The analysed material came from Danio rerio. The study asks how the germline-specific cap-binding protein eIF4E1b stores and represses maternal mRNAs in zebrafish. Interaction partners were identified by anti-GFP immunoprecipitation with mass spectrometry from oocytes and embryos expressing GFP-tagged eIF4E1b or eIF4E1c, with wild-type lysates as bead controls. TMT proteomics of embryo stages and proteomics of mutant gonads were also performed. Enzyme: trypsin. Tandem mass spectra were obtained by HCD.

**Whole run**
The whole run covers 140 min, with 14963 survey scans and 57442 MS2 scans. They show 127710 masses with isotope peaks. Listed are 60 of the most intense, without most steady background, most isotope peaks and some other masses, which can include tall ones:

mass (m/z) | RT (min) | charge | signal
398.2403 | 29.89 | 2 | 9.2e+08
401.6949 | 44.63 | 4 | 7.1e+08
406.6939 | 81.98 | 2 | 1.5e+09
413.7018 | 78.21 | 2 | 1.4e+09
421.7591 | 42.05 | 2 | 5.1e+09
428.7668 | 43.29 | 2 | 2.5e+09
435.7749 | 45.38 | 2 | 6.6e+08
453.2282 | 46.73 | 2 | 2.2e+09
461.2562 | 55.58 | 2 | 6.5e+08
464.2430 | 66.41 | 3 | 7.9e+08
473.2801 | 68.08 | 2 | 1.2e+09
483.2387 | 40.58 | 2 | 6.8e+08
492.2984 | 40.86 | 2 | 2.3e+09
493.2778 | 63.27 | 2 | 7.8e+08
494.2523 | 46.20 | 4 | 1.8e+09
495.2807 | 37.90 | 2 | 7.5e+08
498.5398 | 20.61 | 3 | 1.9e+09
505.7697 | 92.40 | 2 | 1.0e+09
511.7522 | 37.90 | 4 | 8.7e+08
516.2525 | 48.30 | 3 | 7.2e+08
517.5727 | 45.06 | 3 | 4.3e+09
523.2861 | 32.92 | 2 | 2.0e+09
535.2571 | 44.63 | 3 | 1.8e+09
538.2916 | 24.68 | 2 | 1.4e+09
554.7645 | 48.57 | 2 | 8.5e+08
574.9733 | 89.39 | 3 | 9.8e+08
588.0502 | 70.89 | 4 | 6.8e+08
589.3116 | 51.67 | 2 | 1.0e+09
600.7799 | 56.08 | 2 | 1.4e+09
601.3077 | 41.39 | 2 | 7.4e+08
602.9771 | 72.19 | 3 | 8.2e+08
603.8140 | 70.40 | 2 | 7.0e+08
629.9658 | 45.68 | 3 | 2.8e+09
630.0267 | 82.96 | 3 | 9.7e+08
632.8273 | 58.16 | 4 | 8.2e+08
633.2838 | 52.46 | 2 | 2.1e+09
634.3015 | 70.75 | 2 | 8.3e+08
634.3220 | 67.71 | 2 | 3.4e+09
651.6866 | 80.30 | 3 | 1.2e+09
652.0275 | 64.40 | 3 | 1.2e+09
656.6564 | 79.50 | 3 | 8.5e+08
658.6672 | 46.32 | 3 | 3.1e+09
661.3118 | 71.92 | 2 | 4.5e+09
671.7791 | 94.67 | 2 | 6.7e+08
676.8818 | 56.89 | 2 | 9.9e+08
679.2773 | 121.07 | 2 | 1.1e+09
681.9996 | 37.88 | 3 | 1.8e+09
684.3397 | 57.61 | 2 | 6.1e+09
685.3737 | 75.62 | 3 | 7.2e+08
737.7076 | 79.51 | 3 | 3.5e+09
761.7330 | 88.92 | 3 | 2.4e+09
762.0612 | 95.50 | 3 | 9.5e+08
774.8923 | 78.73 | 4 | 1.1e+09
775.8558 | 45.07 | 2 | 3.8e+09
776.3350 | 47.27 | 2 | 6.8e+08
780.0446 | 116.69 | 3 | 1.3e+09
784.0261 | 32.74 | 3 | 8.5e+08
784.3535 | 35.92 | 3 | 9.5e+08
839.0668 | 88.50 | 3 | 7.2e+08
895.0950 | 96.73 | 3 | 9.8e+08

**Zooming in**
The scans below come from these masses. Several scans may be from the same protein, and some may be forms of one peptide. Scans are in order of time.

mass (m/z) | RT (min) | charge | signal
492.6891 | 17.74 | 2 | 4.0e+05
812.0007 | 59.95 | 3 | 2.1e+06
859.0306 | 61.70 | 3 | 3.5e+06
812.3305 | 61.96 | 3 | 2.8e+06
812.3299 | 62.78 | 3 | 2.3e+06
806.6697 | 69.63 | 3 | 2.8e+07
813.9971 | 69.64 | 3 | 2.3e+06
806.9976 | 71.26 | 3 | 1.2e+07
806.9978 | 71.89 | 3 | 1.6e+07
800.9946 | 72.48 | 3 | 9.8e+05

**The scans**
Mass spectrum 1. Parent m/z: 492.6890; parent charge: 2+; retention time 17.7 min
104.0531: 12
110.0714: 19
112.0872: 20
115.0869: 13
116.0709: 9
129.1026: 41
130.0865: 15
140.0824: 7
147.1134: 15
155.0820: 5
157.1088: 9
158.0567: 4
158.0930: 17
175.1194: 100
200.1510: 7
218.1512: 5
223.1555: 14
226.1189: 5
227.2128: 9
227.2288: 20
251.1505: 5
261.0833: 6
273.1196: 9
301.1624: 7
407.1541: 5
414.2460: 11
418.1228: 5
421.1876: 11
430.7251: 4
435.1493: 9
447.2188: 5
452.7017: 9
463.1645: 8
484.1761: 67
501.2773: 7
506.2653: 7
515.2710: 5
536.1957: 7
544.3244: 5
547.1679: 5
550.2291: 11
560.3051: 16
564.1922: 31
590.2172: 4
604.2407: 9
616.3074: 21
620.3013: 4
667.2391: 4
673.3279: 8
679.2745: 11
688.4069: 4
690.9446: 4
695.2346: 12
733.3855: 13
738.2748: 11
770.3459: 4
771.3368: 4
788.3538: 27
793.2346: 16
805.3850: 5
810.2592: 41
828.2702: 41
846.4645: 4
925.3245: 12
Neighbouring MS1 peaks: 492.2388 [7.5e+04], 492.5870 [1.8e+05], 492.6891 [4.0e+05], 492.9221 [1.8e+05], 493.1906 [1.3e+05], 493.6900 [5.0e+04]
First choice: RC[+45.9877]EEMDR, probable
Protein: V-type proton ATPase subunit a (atp6v0a1b, A0A8M3AYX3)
Matched peaks:
175.12  y1+
421.19  y3+
550.23  y4+
679.27  y5+
828.27  y6+
435.15  b3+
564.19  b4+
695.23  b5+
810.26  b6+
157.11  y1-H2O+
158.09  y1-NH3+
273.12  y2-NH3+
418.12  b3-NH3+
547.17  b4-NH3+
793.23  b6-NH3+
407.15  a3+
536.20  a4+
667.24  a5+
484.18  precursor-NH3++
104.05  immonium M
112.09  immonium R-NH3
Probable second peptide in the scan: RGSLSDGDKLDNAK, 3+, precursor 492.59. Ions: y1+ 147.11, y2+ 218.15, b3+ 301.16, b4+ 414.25, y4+ 447.22, b5+ 501.28, y5+ 560.31, b6+ 616.31, b7+ 673.33, b8+ 788.35

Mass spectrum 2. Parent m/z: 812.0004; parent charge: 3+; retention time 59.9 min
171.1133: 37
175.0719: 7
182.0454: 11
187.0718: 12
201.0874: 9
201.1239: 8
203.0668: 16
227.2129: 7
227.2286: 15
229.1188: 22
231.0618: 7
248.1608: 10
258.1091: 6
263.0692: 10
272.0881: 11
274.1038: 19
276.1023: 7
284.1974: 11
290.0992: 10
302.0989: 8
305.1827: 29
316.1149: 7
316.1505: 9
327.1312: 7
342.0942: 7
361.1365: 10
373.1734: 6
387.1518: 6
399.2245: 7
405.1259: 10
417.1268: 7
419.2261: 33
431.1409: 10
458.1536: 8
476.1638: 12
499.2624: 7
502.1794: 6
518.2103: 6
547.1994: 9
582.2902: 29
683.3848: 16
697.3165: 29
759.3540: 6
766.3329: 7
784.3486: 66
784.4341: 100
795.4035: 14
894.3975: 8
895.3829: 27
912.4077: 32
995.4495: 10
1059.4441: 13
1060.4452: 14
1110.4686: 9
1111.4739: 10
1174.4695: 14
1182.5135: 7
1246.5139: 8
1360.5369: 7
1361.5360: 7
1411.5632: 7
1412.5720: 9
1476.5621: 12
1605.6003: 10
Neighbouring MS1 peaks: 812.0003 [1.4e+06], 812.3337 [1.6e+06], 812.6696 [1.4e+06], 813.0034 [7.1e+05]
First choice: GIIDSSDAAEDDADM[Oxidation]QSDYNGTK, secure
Protein: Myosin-11a isoform X1 (myh11a, A0A8M9QFE6)
Matched peaks:
248.16  y2+
305.18  y3+
419.23  y4+
582.29  y5+
697.32  y6+
784.35  y7+
912.41  y8+
1059.44  y9+
1174.47  y10+
1360.54  y12+
171.11  b2+
284.20  b3+
399.22  b4+
759.35  b8+
766.33  y7-H2O+
894.40  y8-H2O+
895.38  y8-NH3+
995.45  y9-CH4SO+
1110.47  y10-CH4SO+
1411.56  y13-CH4SO+
175.07  SS internal
187.07  DA internal
201.09  AE internal
201.12  ID-CO internal
203.07  DS internal
229.12  ID internal
231.06  DD internal
258.11  DAA internal
263.07  DM[Oxidation] internal
272.09  DSS-H2O internal
274.10  SDA internal
276.10  M[Oxidation]Q internal
290.10  DSS internal
302.10  DDA internal
316.11  AED internal
316.15  IDS internal
361.14  SSDA internal
387.15  DAAE internal
405.13  DSSD internal
417.13  DDAD internal
431.14  AEDD internal
1060.45  y9+ iso1
1111.47  y10-CH4SO+ iso1
1361.54  y12+ iso1
1412.57  y13-CH4SO+ iso1

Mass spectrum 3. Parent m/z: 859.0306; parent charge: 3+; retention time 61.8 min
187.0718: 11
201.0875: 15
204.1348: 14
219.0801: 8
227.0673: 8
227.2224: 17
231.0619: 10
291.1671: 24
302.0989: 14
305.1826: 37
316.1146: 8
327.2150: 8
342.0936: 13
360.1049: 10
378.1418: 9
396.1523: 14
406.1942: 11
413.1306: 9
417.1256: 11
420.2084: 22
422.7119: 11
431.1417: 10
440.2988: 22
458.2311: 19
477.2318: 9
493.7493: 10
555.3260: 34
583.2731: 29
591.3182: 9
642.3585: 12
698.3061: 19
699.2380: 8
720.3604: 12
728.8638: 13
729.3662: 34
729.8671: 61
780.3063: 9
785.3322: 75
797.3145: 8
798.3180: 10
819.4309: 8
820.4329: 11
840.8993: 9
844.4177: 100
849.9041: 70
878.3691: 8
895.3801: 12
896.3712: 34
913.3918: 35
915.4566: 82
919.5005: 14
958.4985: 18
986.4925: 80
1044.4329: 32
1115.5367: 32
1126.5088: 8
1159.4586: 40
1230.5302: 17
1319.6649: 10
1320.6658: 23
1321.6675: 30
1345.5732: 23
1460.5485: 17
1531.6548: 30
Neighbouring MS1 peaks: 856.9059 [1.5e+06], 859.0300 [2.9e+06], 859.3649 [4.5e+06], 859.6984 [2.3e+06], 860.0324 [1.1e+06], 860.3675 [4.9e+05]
First choice: RGIIDSSDAAEDDADMQSDYN[Deamidated]GTK, secure
Protein: Myosin-11a isoform X1 (myh11a, A0A8M9QFE6)
Matched peaks:
305.18  y3+
420.21  y4+
583.27  y5+
698.31  y6+
785.33  y7+
913.39  y8+
1044.43  y9+
1159.46  y10+
1460.55  y13+
327.22  b3+
440.30  b4+
555.33  b5+
642.36  b6+
844.42  b8+
422.71  b8++
915.46  b9+
458.23  b9++
986.49  b10+
493.75  b10++
1115.54  b11+
1531.65  b15+
895.38  y8-H2O+
896.37  y8-NH3+
958.50  a10+
187.07  DA internal
201.09  AE internal
231.06  DD internal
302.10  DDA internal
316.11  AED internal
342.09  EDD-H2O internal
360.10  EDD internal
417.13  DDAD internal
431.14  AEDD internal

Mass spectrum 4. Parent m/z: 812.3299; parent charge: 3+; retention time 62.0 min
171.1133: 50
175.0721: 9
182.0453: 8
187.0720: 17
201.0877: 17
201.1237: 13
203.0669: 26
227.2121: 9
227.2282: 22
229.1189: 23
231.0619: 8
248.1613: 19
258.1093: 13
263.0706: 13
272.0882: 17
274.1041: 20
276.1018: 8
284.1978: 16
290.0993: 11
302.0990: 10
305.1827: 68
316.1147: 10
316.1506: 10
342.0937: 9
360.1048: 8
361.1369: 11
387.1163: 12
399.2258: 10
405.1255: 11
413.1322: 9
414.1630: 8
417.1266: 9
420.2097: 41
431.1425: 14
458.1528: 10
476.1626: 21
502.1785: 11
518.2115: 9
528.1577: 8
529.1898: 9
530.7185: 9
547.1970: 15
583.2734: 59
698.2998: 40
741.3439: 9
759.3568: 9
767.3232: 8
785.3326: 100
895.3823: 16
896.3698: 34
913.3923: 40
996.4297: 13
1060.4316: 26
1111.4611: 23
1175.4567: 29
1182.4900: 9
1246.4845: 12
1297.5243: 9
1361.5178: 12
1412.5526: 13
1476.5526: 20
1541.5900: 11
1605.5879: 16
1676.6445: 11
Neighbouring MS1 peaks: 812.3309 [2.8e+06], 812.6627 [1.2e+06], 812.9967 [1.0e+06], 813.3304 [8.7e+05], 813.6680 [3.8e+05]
Against scan 2, this peptide measures about 0.99 Da heavier. Shared peaks include scan 2's b2+, b3+, b4+, b8+, y2+ and y3+. Shifted by that mass: that scan's y4+ to 420.21, y5+ to 583.27, y6+ to 698.30, y7+ to 785.33, y8+ to 913.39.
First choice: GIIDSSDAAEDDADM[Oxidation]QSDYN[Deamidated]GTK, secure
Protein: Myosin-11a isoform X1 (myh11a, A0A8M9QFE6)
Matched peaks:
248.16  y2+
305.18  y3+
420.21  y4+
583.27  y5+
698.30  y6+
785.33  y7+
913.39  y8+
1060.43  y9+
530.72  y9++
1175.46  y10+
1246.48  y11+
1361.52  y12+
1476.55  y13+
1605.59  y14+
171.11  b2+
284.20  b3+
399.23  b4+
759.36  b8+
767.32  y7-H2O+
895.38  y8-H2O+
896.37  y8-NH3+
996.43  y9-CH4SO+
1111.46  y10-CH4SO+
1182.49  y11-CH4SO+
1297.52  y12-CH4SO+
1412.55  y13-CH4SO+
1541.59  y14-CH4SO+
741.34  b8-H2O+
175.07  SS internal
187.07  DA internal
201.09  AE internal
201.12  ID-CO internal
203.07  DS internal
229.12  ID internal
231.06  DD internal
258.11  DAA internal
263.07  DM[Oxidation] internal
272.09  DSS-H2O internal
274.10  SDA internal
276.10  M[Oxidation]Q internal
290.10  DSS internal
302.10  DDA internal
316.11  AED internal
316.15  IDS internal
342.09  EDD-H2O internal
360.10  EDD internal
361.14  SSDA internal
405.13  DSSD internal
417.13  DDAD internal
431.14  AEDD internal

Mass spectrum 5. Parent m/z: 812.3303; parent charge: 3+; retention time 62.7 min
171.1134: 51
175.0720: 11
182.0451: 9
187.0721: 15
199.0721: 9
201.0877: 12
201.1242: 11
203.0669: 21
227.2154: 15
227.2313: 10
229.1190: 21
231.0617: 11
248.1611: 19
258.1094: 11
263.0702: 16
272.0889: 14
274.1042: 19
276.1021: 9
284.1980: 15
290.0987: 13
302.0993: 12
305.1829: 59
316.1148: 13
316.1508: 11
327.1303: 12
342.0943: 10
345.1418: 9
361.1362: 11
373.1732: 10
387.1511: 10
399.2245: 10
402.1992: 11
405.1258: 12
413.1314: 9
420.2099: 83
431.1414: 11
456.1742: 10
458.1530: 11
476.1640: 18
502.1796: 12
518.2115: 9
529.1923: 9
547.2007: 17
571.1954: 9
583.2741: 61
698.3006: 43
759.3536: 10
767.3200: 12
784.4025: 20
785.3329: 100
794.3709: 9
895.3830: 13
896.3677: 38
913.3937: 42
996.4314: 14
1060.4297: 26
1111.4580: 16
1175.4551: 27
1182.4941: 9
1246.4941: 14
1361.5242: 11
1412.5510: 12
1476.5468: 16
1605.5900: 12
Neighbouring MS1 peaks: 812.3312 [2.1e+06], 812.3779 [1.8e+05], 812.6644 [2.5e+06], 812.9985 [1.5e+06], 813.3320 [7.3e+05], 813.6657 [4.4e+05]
Same precursor as scan 4. Shared peaks include that scan's y7+, y8+, y9+, y10+, y11+, y12+, y13+ and y14+.
First choice: GIIDSSDAAEDDADM[Oxidation]QSDYN[Deamidated]GTK, secure
Protein: Myosin-11a isoform X1 (myh11a, A0A8M9QFE6)
Matched peaks:
248.16  y2+
305.18  y3+
420.21  y4+
583.27  y5+
698.30  y6+
785.33  y7+
913.39  y8+
1060.43  y9+
1175.46  y10+
1246.49  y11+
1361.52  y12+
1476.55  y13+
1605.59  y14+
171.11  b2+
284.20  b3+
399.22  b4+
759.35  b8+
402.20  y4-H2O+
767.32  y7-H2O+
895.38  y8-H2O+
896.37  y8-NH3+
996.43  y9-CH4SO+
1111.46  y10-CH4SO+
1182.49  y11-CH4SO+
1412.55  y13-CH4SO+
175.07  SS internal
187.07  DA internal
201.09  AE internal
201.12  ID-CO internal
203.07  DS internal
229.12  ID internal
231.06  DD internal
258.11  DAA internal
263.07  DM[Oxidation] internal
272.09  DSS-H2O internal
274.10  SDA internal
276.10  M[Oxidation]Q internal
290.10  DSS internal
302.10  DDA internal
316.11  AED internal
316.15  IDS internal
345.14  SDAA internal
361.14  SSDA internal
387.15  DAAE internal
405.13  DSSD internal
431.14  AEDD internal

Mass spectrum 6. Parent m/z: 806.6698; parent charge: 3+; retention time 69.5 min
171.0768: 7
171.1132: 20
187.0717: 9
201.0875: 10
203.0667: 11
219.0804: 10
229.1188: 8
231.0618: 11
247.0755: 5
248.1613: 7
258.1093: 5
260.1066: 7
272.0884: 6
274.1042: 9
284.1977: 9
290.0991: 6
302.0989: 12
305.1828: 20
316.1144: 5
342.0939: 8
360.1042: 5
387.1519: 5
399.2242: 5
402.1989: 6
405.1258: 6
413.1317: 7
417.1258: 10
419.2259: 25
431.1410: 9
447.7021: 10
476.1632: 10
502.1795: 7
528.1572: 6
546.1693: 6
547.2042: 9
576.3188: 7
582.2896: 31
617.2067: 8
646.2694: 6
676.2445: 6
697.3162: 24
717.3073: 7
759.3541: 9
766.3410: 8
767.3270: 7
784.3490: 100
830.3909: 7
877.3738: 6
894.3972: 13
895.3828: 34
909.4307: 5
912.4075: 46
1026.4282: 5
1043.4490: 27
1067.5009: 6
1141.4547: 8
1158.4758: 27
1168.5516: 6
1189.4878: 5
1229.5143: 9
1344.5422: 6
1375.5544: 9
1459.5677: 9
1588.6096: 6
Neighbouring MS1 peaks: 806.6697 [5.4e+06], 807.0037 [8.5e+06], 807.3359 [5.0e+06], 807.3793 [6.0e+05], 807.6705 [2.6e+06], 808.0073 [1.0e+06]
Compared with scan 2, this peptide measures about 15.99 Da lighter. Recurring here: scan 2's b8+, y2+, y3+, y4+, y5+, y6+, y7+ and y8+. Moved by the same mass: that scan's y9+ to 1043.45, y10+ to 1158.48, y12+ to 1344.54.
First choice: GIIDSSDAAEDDADMQSDYNGTK, secure
Protein: Myosin-11a isoform X1 (myh11a, A0A8M9QFE6)
Matched peaks:
248.16  y2+
305.18  y3+
419.23  y4+
582.29  y5+
697.32  y6+
784.35  y7+
912.41  y8+
1043.45  y9+
1158.48  y10+
1229.51  y11+
1344.54  y12+
1459.57  y13+
1588.61  y14+
171.11  b2+
284.20  b3+
399.22  b4+
759.35  b8+
830.39  b9+
1189.49  b12+
1375.55  b14+
402.20  y4-NH3+
766.34  y7-H2O+
767.33  y7-NH3+
894.40  y8-H2O+
895.38  y8-NH3+
447.70  y8-H2O++
1026.43  y9-NH3+
1141.45  y10-NH3+
187.07  DA internal
201.09  AE internal
203.07  DS internal
219.08  DM-CO internal
229.12  ID internal
231.06  DD internal
247.08  DM internal
258.11  DAA internal
260.11  MQ internal
272.09  DSS-H2O internal
274.10  SDA internal
290.10  DSS internal
302.10  DDA internal
316.11  AED internal
342.09  EDD-H2O internal
360.10  EDD internal
387.15  DAAE internal
405.13  DSSD internal
417.13  DDAD internal
431.14  AEDD internal

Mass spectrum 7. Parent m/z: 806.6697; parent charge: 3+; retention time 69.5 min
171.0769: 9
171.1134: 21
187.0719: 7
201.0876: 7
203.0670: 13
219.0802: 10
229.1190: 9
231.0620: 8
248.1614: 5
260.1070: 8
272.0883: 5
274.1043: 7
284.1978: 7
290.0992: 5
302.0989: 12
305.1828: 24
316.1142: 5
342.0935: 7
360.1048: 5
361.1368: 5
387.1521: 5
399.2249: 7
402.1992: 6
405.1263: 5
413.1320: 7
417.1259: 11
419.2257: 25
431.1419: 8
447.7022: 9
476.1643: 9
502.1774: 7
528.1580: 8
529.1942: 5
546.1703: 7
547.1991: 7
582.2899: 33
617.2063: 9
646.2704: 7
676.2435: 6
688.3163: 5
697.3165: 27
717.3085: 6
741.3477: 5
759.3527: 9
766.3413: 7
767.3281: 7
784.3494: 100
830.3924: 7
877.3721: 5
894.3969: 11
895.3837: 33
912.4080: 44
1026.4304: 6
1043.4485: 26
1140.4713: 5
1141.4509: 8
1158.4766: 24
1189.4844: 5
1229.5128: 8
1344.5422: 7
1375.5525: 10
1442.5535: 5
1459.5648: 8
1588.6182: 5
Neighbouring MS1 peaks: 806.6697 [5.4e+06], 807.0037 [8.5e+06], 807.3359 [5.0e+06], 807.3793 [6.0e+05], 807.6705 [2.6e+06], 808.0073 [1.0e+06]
Same precursor as scan 6 and at about the same time. Recurring here: scan 6's y7+, y8+, y9+, y10+, y11+, y12+, y13+ and y14+.
First choice: GIIDSSDAAEDDADMQSDYNGTK, secure
Protein: Myosin-11a isoform X1 (myh11a, A0A8M9QFE6)
Matched peaks:
248.16  y2+
305.18  y3+
419.23  y4+
582.29  y5+
697.32  y6+
784.35  y7+
912.41  y8+
1043.45  y9+
1158.48  y10+
1229.51  y11+
1344.54  y12+
1459.56  y13+
1588.62  y14+
171.11  b2+
284.20  b3+
399.22  b4+
688.32  b7+
759.35  b8+
830.39  b9+
1189.48  b12+
1375.55  b14+
402.20  y4-NH3+
766.34  y7-H2O+
767.33  y7-NH3+
894.40  y8-H2O+
895.38  y8-NH3+
447.70  y8-H2O++
1026.43  y9-NH3+
1140.47  y10-H2O+
1141.45  y10-NH3+
1442.55  y13-NH3+
741.35  b8-H2O+
187.07  DA internal
201.09  AE internal
203.07  DS internal
229.12  ID internal
231.06  DD internal
260.11  MQ internal
272.09  DSS-H2O internal
274.10  SDA internal
290.10  DSS internal
302.10  DDA internal
316.11  AED internal
342.09  EDD-H2O internal
360.10  EDD internal
361.14  SSDA internal
387.15  DAAE internal
405.13  DSSD internal
417.13  DDAD internal
431.14  AEDD internal

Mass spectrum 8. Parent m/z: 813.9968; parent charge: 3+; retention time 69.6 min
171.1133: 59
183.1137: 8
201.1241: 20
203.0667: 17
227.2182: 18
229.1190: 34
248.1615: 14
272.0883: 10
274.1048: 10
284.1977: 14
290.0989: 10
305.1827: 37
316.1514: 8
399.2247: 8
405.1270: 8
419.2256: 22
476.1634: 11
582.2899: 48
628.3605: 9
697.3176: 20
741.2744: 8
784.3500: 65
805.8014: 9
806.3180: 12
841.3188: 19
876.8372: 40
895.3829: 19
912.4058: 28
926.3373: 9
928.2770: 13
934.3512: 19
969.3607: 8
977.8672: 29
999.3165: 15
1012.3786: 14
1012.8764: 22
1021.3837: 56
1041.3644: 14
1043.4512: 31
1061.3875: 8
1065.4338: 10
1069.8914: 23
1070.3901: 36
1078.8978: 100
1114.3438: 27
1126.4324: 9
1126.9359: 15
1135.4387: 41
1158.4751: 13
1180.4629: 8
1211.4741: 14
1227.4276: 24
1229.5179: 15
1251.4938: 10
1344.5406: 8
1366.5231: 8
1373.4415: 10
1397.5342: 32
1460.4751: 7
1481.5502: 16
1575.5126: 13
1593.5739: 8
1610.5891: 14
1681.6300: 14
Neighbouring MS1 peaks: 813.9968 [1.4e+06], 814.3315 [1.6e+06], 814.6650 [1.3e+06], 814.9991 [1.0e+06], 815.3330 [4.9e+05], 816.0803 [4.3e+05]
Against scan 6, the neutral mass is about 21.98 Da heavier. The peaks in common include that scan's y5+, y6+, y7+, y8+, y9+, y10+, y11+ and y12+. Shifted by that mass: that scan's b12+ to 1211.47, b14+ to 1397.53, y13+ to 1481.55, y14+ to 1610.59.
First choice: GIIDSSDAAEDDADMQSDYNGTK with a sodium ion in place of a proton (+21.982 Da); the site is not settled, probable
Protein: Myosin-11a isoform X1 (myh11a, A0A8M9QFE6)
Matched peaks:
248.16  y2+
305.18  y3+
419.23  y4+
582.29  y5+
697.32  y6+
784.35  y7+
912.41  y8+
1043.45  y9+
1158.48  y10+
1229.52  y11+
1344.54  y12+
1481.55  y13+
741.27  y13++
1610.59  y14+
805.80  y14++
1681.63  y15+
841.32  y15++
876.84  y16++
934.35  y17++
977.87  y18++
1021.38  y19++
1078.90  y20++
1135.44  y21++
171.11  b2+
284.20  b3+
399.22  b4+
1211.47  b12+
1397.53  b14+
895.38  y8-NH3+
1593.57  y14-NH3+
969.36  y18-NH3++
1012.38  y19-H2O++
1012.88  y19-NH3++
1069.89  y20-H2O++
1070.39  y20-NH3++
1126.43  y21-H2O++
1126.94  y21-NH3++
201.12  ID-CO internal
203.07  DS internal
229.12  ID internal
272.09  DSS-H2O internal
274.10  SDA internal
290.10  DSS internal
316.15  IDS internal
405.13  DSSD internal

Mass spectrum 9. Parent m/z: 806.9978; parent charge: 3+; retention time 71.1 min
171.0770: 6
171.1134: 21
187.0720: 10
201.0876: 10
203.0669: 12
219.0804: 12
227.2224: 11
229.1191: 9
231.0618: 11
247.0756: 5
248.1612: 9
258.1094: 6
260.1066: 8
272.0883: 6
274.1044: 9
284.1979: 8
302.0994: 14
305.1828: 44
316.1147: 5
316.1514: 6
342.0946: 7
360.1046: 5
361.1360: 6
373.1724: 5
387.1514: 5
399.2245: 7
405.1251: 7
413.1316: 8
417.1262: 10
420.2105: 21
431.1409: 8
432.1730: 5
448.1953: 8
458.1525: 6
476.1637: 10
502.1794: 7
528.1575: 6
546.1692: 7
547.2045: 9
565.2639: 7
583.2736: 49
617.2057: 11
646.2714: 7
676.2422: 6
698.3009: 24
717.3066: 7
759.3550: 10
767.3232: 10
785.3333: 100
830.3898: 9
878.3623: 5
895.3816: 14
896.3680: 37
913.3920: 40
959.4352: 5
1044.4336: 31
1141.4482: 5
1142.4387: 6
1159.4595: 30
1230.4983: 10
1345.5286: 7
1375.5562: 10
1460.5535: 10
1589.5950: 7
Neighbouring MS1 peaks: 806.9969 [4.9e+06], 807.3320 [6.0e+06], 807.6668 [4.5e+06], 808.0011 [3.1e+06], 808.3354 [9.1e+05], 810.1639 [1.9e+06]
Relative to scan 6, this peptide measures about 0.98 Da heavier. The peaks in common include that scan's b2+, b3+, b4+, b8+, b9+, b14+, y2+ and y3+. Moved by the same mass: scan 6's y4+ to 420.21, y5+ to 583.27, y6+ to 698.30, y7+ to 785.33, y8+ to 913.39.
First choice: GIIDSSDAAEDDADMQSDYN[Deamidated]GTK, secure
Protein: Myosin-11a isoform X1 (myh11a, A0A8M9QFE6)
Matched peaks:
248.16  y2+
305.18  y3+
420.21  y4+
583.27  y5+
698.30  y6+
785.33  y7+
913.39  y8+
1044.43  y9+
1159.46  y10+
1230.50  y11+
1345.53  y12+
1460.55  y13+
1589.60  y14+
171.11  b2+
284.20  b3+
399.22  b4+
759.36  b8+
830.39  b9+
959.44  b10+
1375.56  b14+
565.26  y5-H2O+
767.32  y7-H2O+
895.38  y8-H2O+
896.37  y8-NH3+
448.20  y8-H2O++
1141.45  y10-H2O+
1142.44  y10-NH3+
187.07  DA internal
201.09  AE internal
203.07  DS internal
219.08  DM-CO internal
229.12  ID internal
231.06  DD internal
247.08  DM internal
258.11  DAA internal
260.11  MQ internal
274.10  SDA internal
302.10  DDA internal
316.11  AED internal
316.15  IDS internal
342.09  EDD-H2O internal
360.10  EDD internal
361.14  SSDA internal
387.15  DAAE internal
405.13  DSSD internal
417.13  DDAD internal
431.14  AEDD internal

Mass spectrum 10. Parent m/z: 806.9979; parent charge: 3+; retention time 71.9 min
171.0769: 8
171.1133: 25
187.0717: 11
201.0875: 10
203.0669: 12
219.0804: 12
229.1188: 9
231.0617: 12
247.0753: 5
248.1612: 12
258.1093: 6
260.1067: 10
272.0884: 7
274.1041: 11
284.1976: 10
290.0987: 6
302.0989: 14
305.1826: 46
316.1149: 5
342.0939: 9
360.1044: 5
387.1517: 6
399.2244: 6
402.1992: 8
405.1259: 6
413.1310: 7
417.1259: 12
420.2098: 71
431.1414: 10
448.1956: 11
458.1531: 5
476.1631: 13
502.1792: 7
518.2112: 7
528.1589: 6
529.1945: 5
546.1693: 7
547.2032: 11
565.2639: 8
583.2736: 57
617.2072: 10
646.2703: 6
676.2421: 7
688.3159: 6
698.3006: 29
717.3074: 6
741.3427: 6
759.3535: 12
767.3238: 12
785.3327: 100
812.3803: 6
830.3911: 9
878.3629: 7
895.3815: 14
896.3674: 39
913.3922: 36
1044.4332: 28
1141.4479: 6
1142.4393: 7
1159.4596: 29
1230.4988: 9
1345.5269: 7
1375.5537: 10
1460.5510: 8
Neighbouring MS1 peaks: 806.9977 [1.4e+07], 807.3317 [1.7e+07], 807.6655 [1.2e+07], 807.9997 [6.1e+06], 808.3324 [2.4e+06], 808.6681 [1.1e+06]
Same precursor as scan 9. Recurring here: scan 9's y6+, y7+, y8+, y9+, y10+, y11+, y12+ and y13+.
First choice: GIIDSSDAAEDDADMQSDYN[Deamidated]GTK, secure
Protein: Myosin-11a isoform X1 (myh11a, A0A8M9QFE6)
Matched peaks:
248.16  y2+
305.18  y3+
420.21  y4+
583.27  y5+
698.30  y6+
785.33  y7+
913.39  y8+
1044.43  y9+
1159.46  y10+
1230.50  y11+
1345.53  y12+
1460.55  y13+
171.11  b2+
284.20  b3+
399.22  b4+
688.32  b7+
759.35  b8+
830.39  b9+
1375.55  b14+
402.20  y4-H2O+
565.26  y5-H2O+
767.32  y7-H2O+
895.38  y8-H2O+
896.37  y8-NH3+
448.20  y8-H2O++
1141.45  y10-H2O+
1142.44  y10-NH3+
741.34  b8-H2O+
812.38  b9-H2O+
187.07  DA internal
201.09  AE internal
203.07  DS internal
219.08  DM-CO internal
229.12  ID internal
231.06  DD internal
247.08  DM internal
258.11  DAA internal
260.11  MQ internal
272.09  DSS-H2O internal
274.10  SDA internal
290.10  DSS internal
302.10  DDA internal
316.11  AED internal
342.09  EDD-H2O internal
360.10  EDD internal
387.15  DAAE internal
405.13  DSSD internal
417.13  DDAD internal
431.14  AEDD internal

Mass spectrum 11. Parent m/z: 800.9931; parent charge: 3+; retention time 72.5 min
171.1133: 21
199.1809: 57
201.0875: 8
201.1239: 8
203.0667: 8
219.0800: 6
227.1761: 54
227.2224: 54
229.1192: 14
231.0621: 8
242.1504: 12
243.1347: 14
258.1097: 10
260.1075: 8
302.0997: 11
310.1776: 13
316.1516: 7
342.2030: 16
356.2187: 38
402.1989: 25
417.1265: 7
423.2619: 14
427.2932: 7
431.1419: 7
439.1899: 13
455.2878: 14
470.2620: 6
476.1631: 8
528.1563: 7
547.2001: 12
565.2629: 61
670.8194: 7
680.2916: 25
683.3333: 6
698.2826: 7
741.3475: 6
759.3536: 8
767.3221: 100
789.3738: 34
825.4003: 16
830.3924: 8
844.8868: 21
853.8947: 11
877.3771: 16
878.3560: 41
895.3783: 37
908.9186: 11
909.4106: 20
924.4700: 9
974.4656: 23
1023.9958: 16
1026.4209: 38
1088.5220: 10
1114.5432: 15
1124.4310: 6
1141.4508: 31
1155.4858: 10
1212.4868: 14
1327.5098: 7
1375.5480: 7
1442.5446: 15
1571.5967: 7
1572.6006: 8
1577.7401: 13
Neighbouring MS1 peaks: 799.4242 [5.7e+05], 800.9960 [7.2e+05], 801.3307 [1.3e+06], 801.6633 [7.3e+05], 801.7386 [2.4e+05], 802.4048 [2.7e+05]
Relative to scan 7, this peptide measures about 17.03 Da lighter. Shared peaks include that scan's b2+, b8+, b9+ and b14+. Shifted by that mass: that scan's y4+ to 402.20, y5+ to 565.26, y6+ to 680.29, y7+ to 767.32, y8+ to 895.38.
First choice: GIIDSSDAAEDDADMQSDYN[Ammonia-loss]GTK, favoured
Protein: Myosin-11a isoform X1 (myh11a, A0A8M9QFE6), if the peptide is right
Matched peaks:
402.20  y4+
565.26  y5+
680.29  y6+
767.32  y7+
895.38  y8+
1026.42  y9+
1141.45  y10+
1212.49  y11+
1327.51  y12+
1442.54  y13+
1571.60  y14+
171.11  b2+
759.35  b8+
830.39  b9+
1375.55  b14+
877.38  y8-H2O+
878.36  y8-NH3+
439.19  y8-H2O++
1124.43  y10-NH3+
741.35  b8-H2O+
199.18  II-CO internal
201.09  AE internal
201.12  ID-CO internal
203.07  DS internal
227.18  II internal
229.12  ID internal
231.06  DD internal
258.11  DAA internal
260.11  MQ internal
302.10  DDA internal
316.15  IDS internal
342.20  IID internal
417.13  DDAD internal
431.14  AEDD internal
1572.60  y14+ iso1

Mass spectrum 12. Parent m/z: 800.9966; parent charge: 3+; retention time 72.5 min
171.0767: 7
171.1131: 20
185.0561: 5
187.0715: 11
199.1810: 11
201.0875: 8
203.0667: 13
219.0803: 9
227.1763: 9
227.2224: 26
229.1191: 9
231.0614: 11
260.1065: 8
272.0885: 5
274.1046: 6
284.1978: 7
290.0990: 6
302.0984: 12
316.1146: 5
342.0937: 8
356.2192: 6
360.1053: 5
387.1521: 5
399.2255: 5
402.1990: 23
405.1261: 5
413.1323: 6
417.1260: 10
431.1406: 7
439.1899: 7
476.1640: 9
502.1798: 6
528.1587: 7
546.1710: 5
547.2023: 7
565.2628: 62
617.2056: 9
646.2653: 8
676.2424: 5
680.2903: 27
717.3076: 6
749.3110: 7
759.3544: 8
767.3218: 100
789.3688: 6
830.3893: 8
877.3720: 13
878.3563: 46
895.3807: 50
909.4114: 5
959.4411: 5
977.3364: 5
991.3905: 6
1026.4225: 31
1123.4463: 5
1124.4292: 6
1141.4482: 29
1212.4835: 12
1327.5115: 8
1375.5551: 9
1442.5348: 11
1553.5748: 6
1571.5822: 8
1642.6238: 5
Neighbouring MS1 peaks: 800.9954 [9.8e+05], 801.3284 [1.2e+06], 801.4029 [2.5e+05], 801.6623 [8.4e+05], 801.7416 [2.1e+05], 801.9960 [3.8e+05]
Against scan 7, this peptide measures about 17.02 Da lighter. Recurring here: scan 7's b2+, b3+, b4+, b8+, b9+ and b14+. Moved by the same mass: that scan's y4+ to 402.20, y5+ to 565.26, y6+ to 680.29, y7+ to 767.32, y8+ to 895.38.
First choice: GIIDSSDAAEDDADMQSDYN[Ammonia-loss]GTK, favoured
Protein: Myosin-11a isoform X1 (myh11a, A0A8M9QFE6), if the peptide is right
Matched peaks:
402.20  y4+
565.26  y5+
680.29  y6+
767.32  y7+
895.38  y8+
1026.42  y9+
1141.45  y10+
1212.48  y11+
1327.51  y12+
1442.53  y13+
1571.58  y14+
1642.62  y15+
171.11  b2+
284.20  b3+
399.23  b4+
759.35  b8+
830.39  b9+
959.44  b10+
1375.56  b14+
749.31  y7-H2O+
877.37  y8-H2O+
878.36  y8-NH3+
439.19  y8-H2O++
1123.45  y10-H2O+
1124.43  y10-NH3+
1553.57  y14-H2O+
185.06  DS-H2O internal
187.07  DA internal
199.18  II-CO internal
201.09  AE internal
203.07  DS internal
227.18  II internal
229.12  ID internal
231.06  DD internal
260.11  MQ internal
272.09  DSS-H2O internal
274.10  SDA internal
290.10  DSS internal
302.10  DDA internal
316.11  AED internal
342.09  EDD-H2O internal
360.11  EDD internal
387.15  DAAE internal
405.13  DSSD internal
417.13  DDAD internal
431.14  AEDD internal

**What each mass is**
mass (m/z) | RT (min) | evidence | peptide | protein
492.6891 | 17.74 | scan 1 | RC[+45.9877]EEMDR | atp6v0a1b
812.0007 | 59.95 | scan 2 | GIIDSSDAAEDDADM[Oxidation]QSDYNGTK | myh11a
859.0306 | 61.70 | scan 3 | RGIIDSSDAAEDDADMQSDYN[Deamidated]GTK | myh11a
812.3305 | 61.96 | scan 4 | GIIDSSDAAEDDADM[Oxidation]QSDYN[Deamidated]GTK | myh11a
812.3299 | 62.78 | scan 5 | GIIDSSDAAEDDADM[Oxidation]QSDYN[Deamidated]GTK | myh11a
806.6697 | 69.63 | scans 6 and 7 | GIIDSSDAAEDDADMQSDYNGTK | myh11a
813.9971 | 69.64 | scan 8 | GIIDSSDAAEDDADMQSDYNGTK + a sodium ion in place of a proton (+21.982 Da) (site open) | myh11a
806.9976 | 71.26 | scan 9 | GIIDSSDAAEDDADMQSDYN[Deamidated]GTK | myh11a
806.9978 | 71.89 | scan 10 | GIIDSSDAAEDDADMQSDYN[Deamidated]GTK | myh11a
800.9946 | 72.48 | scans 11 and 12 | GIIDSSDAAEDDADMQSDYN[Ammonia-loss]GTK (uncertain) | myh11a, if the peptide is right

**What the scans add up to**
- Scans 2, 3, 4, 5, 6, 7, 8, 9 and 10: 2 peptides of Myosin-11a isoform X1 (myh11a, A0A8M9QFE6). These scans cover residues 1957-1980 of its 1983 residues. Scans 11 and 12 may belong here too.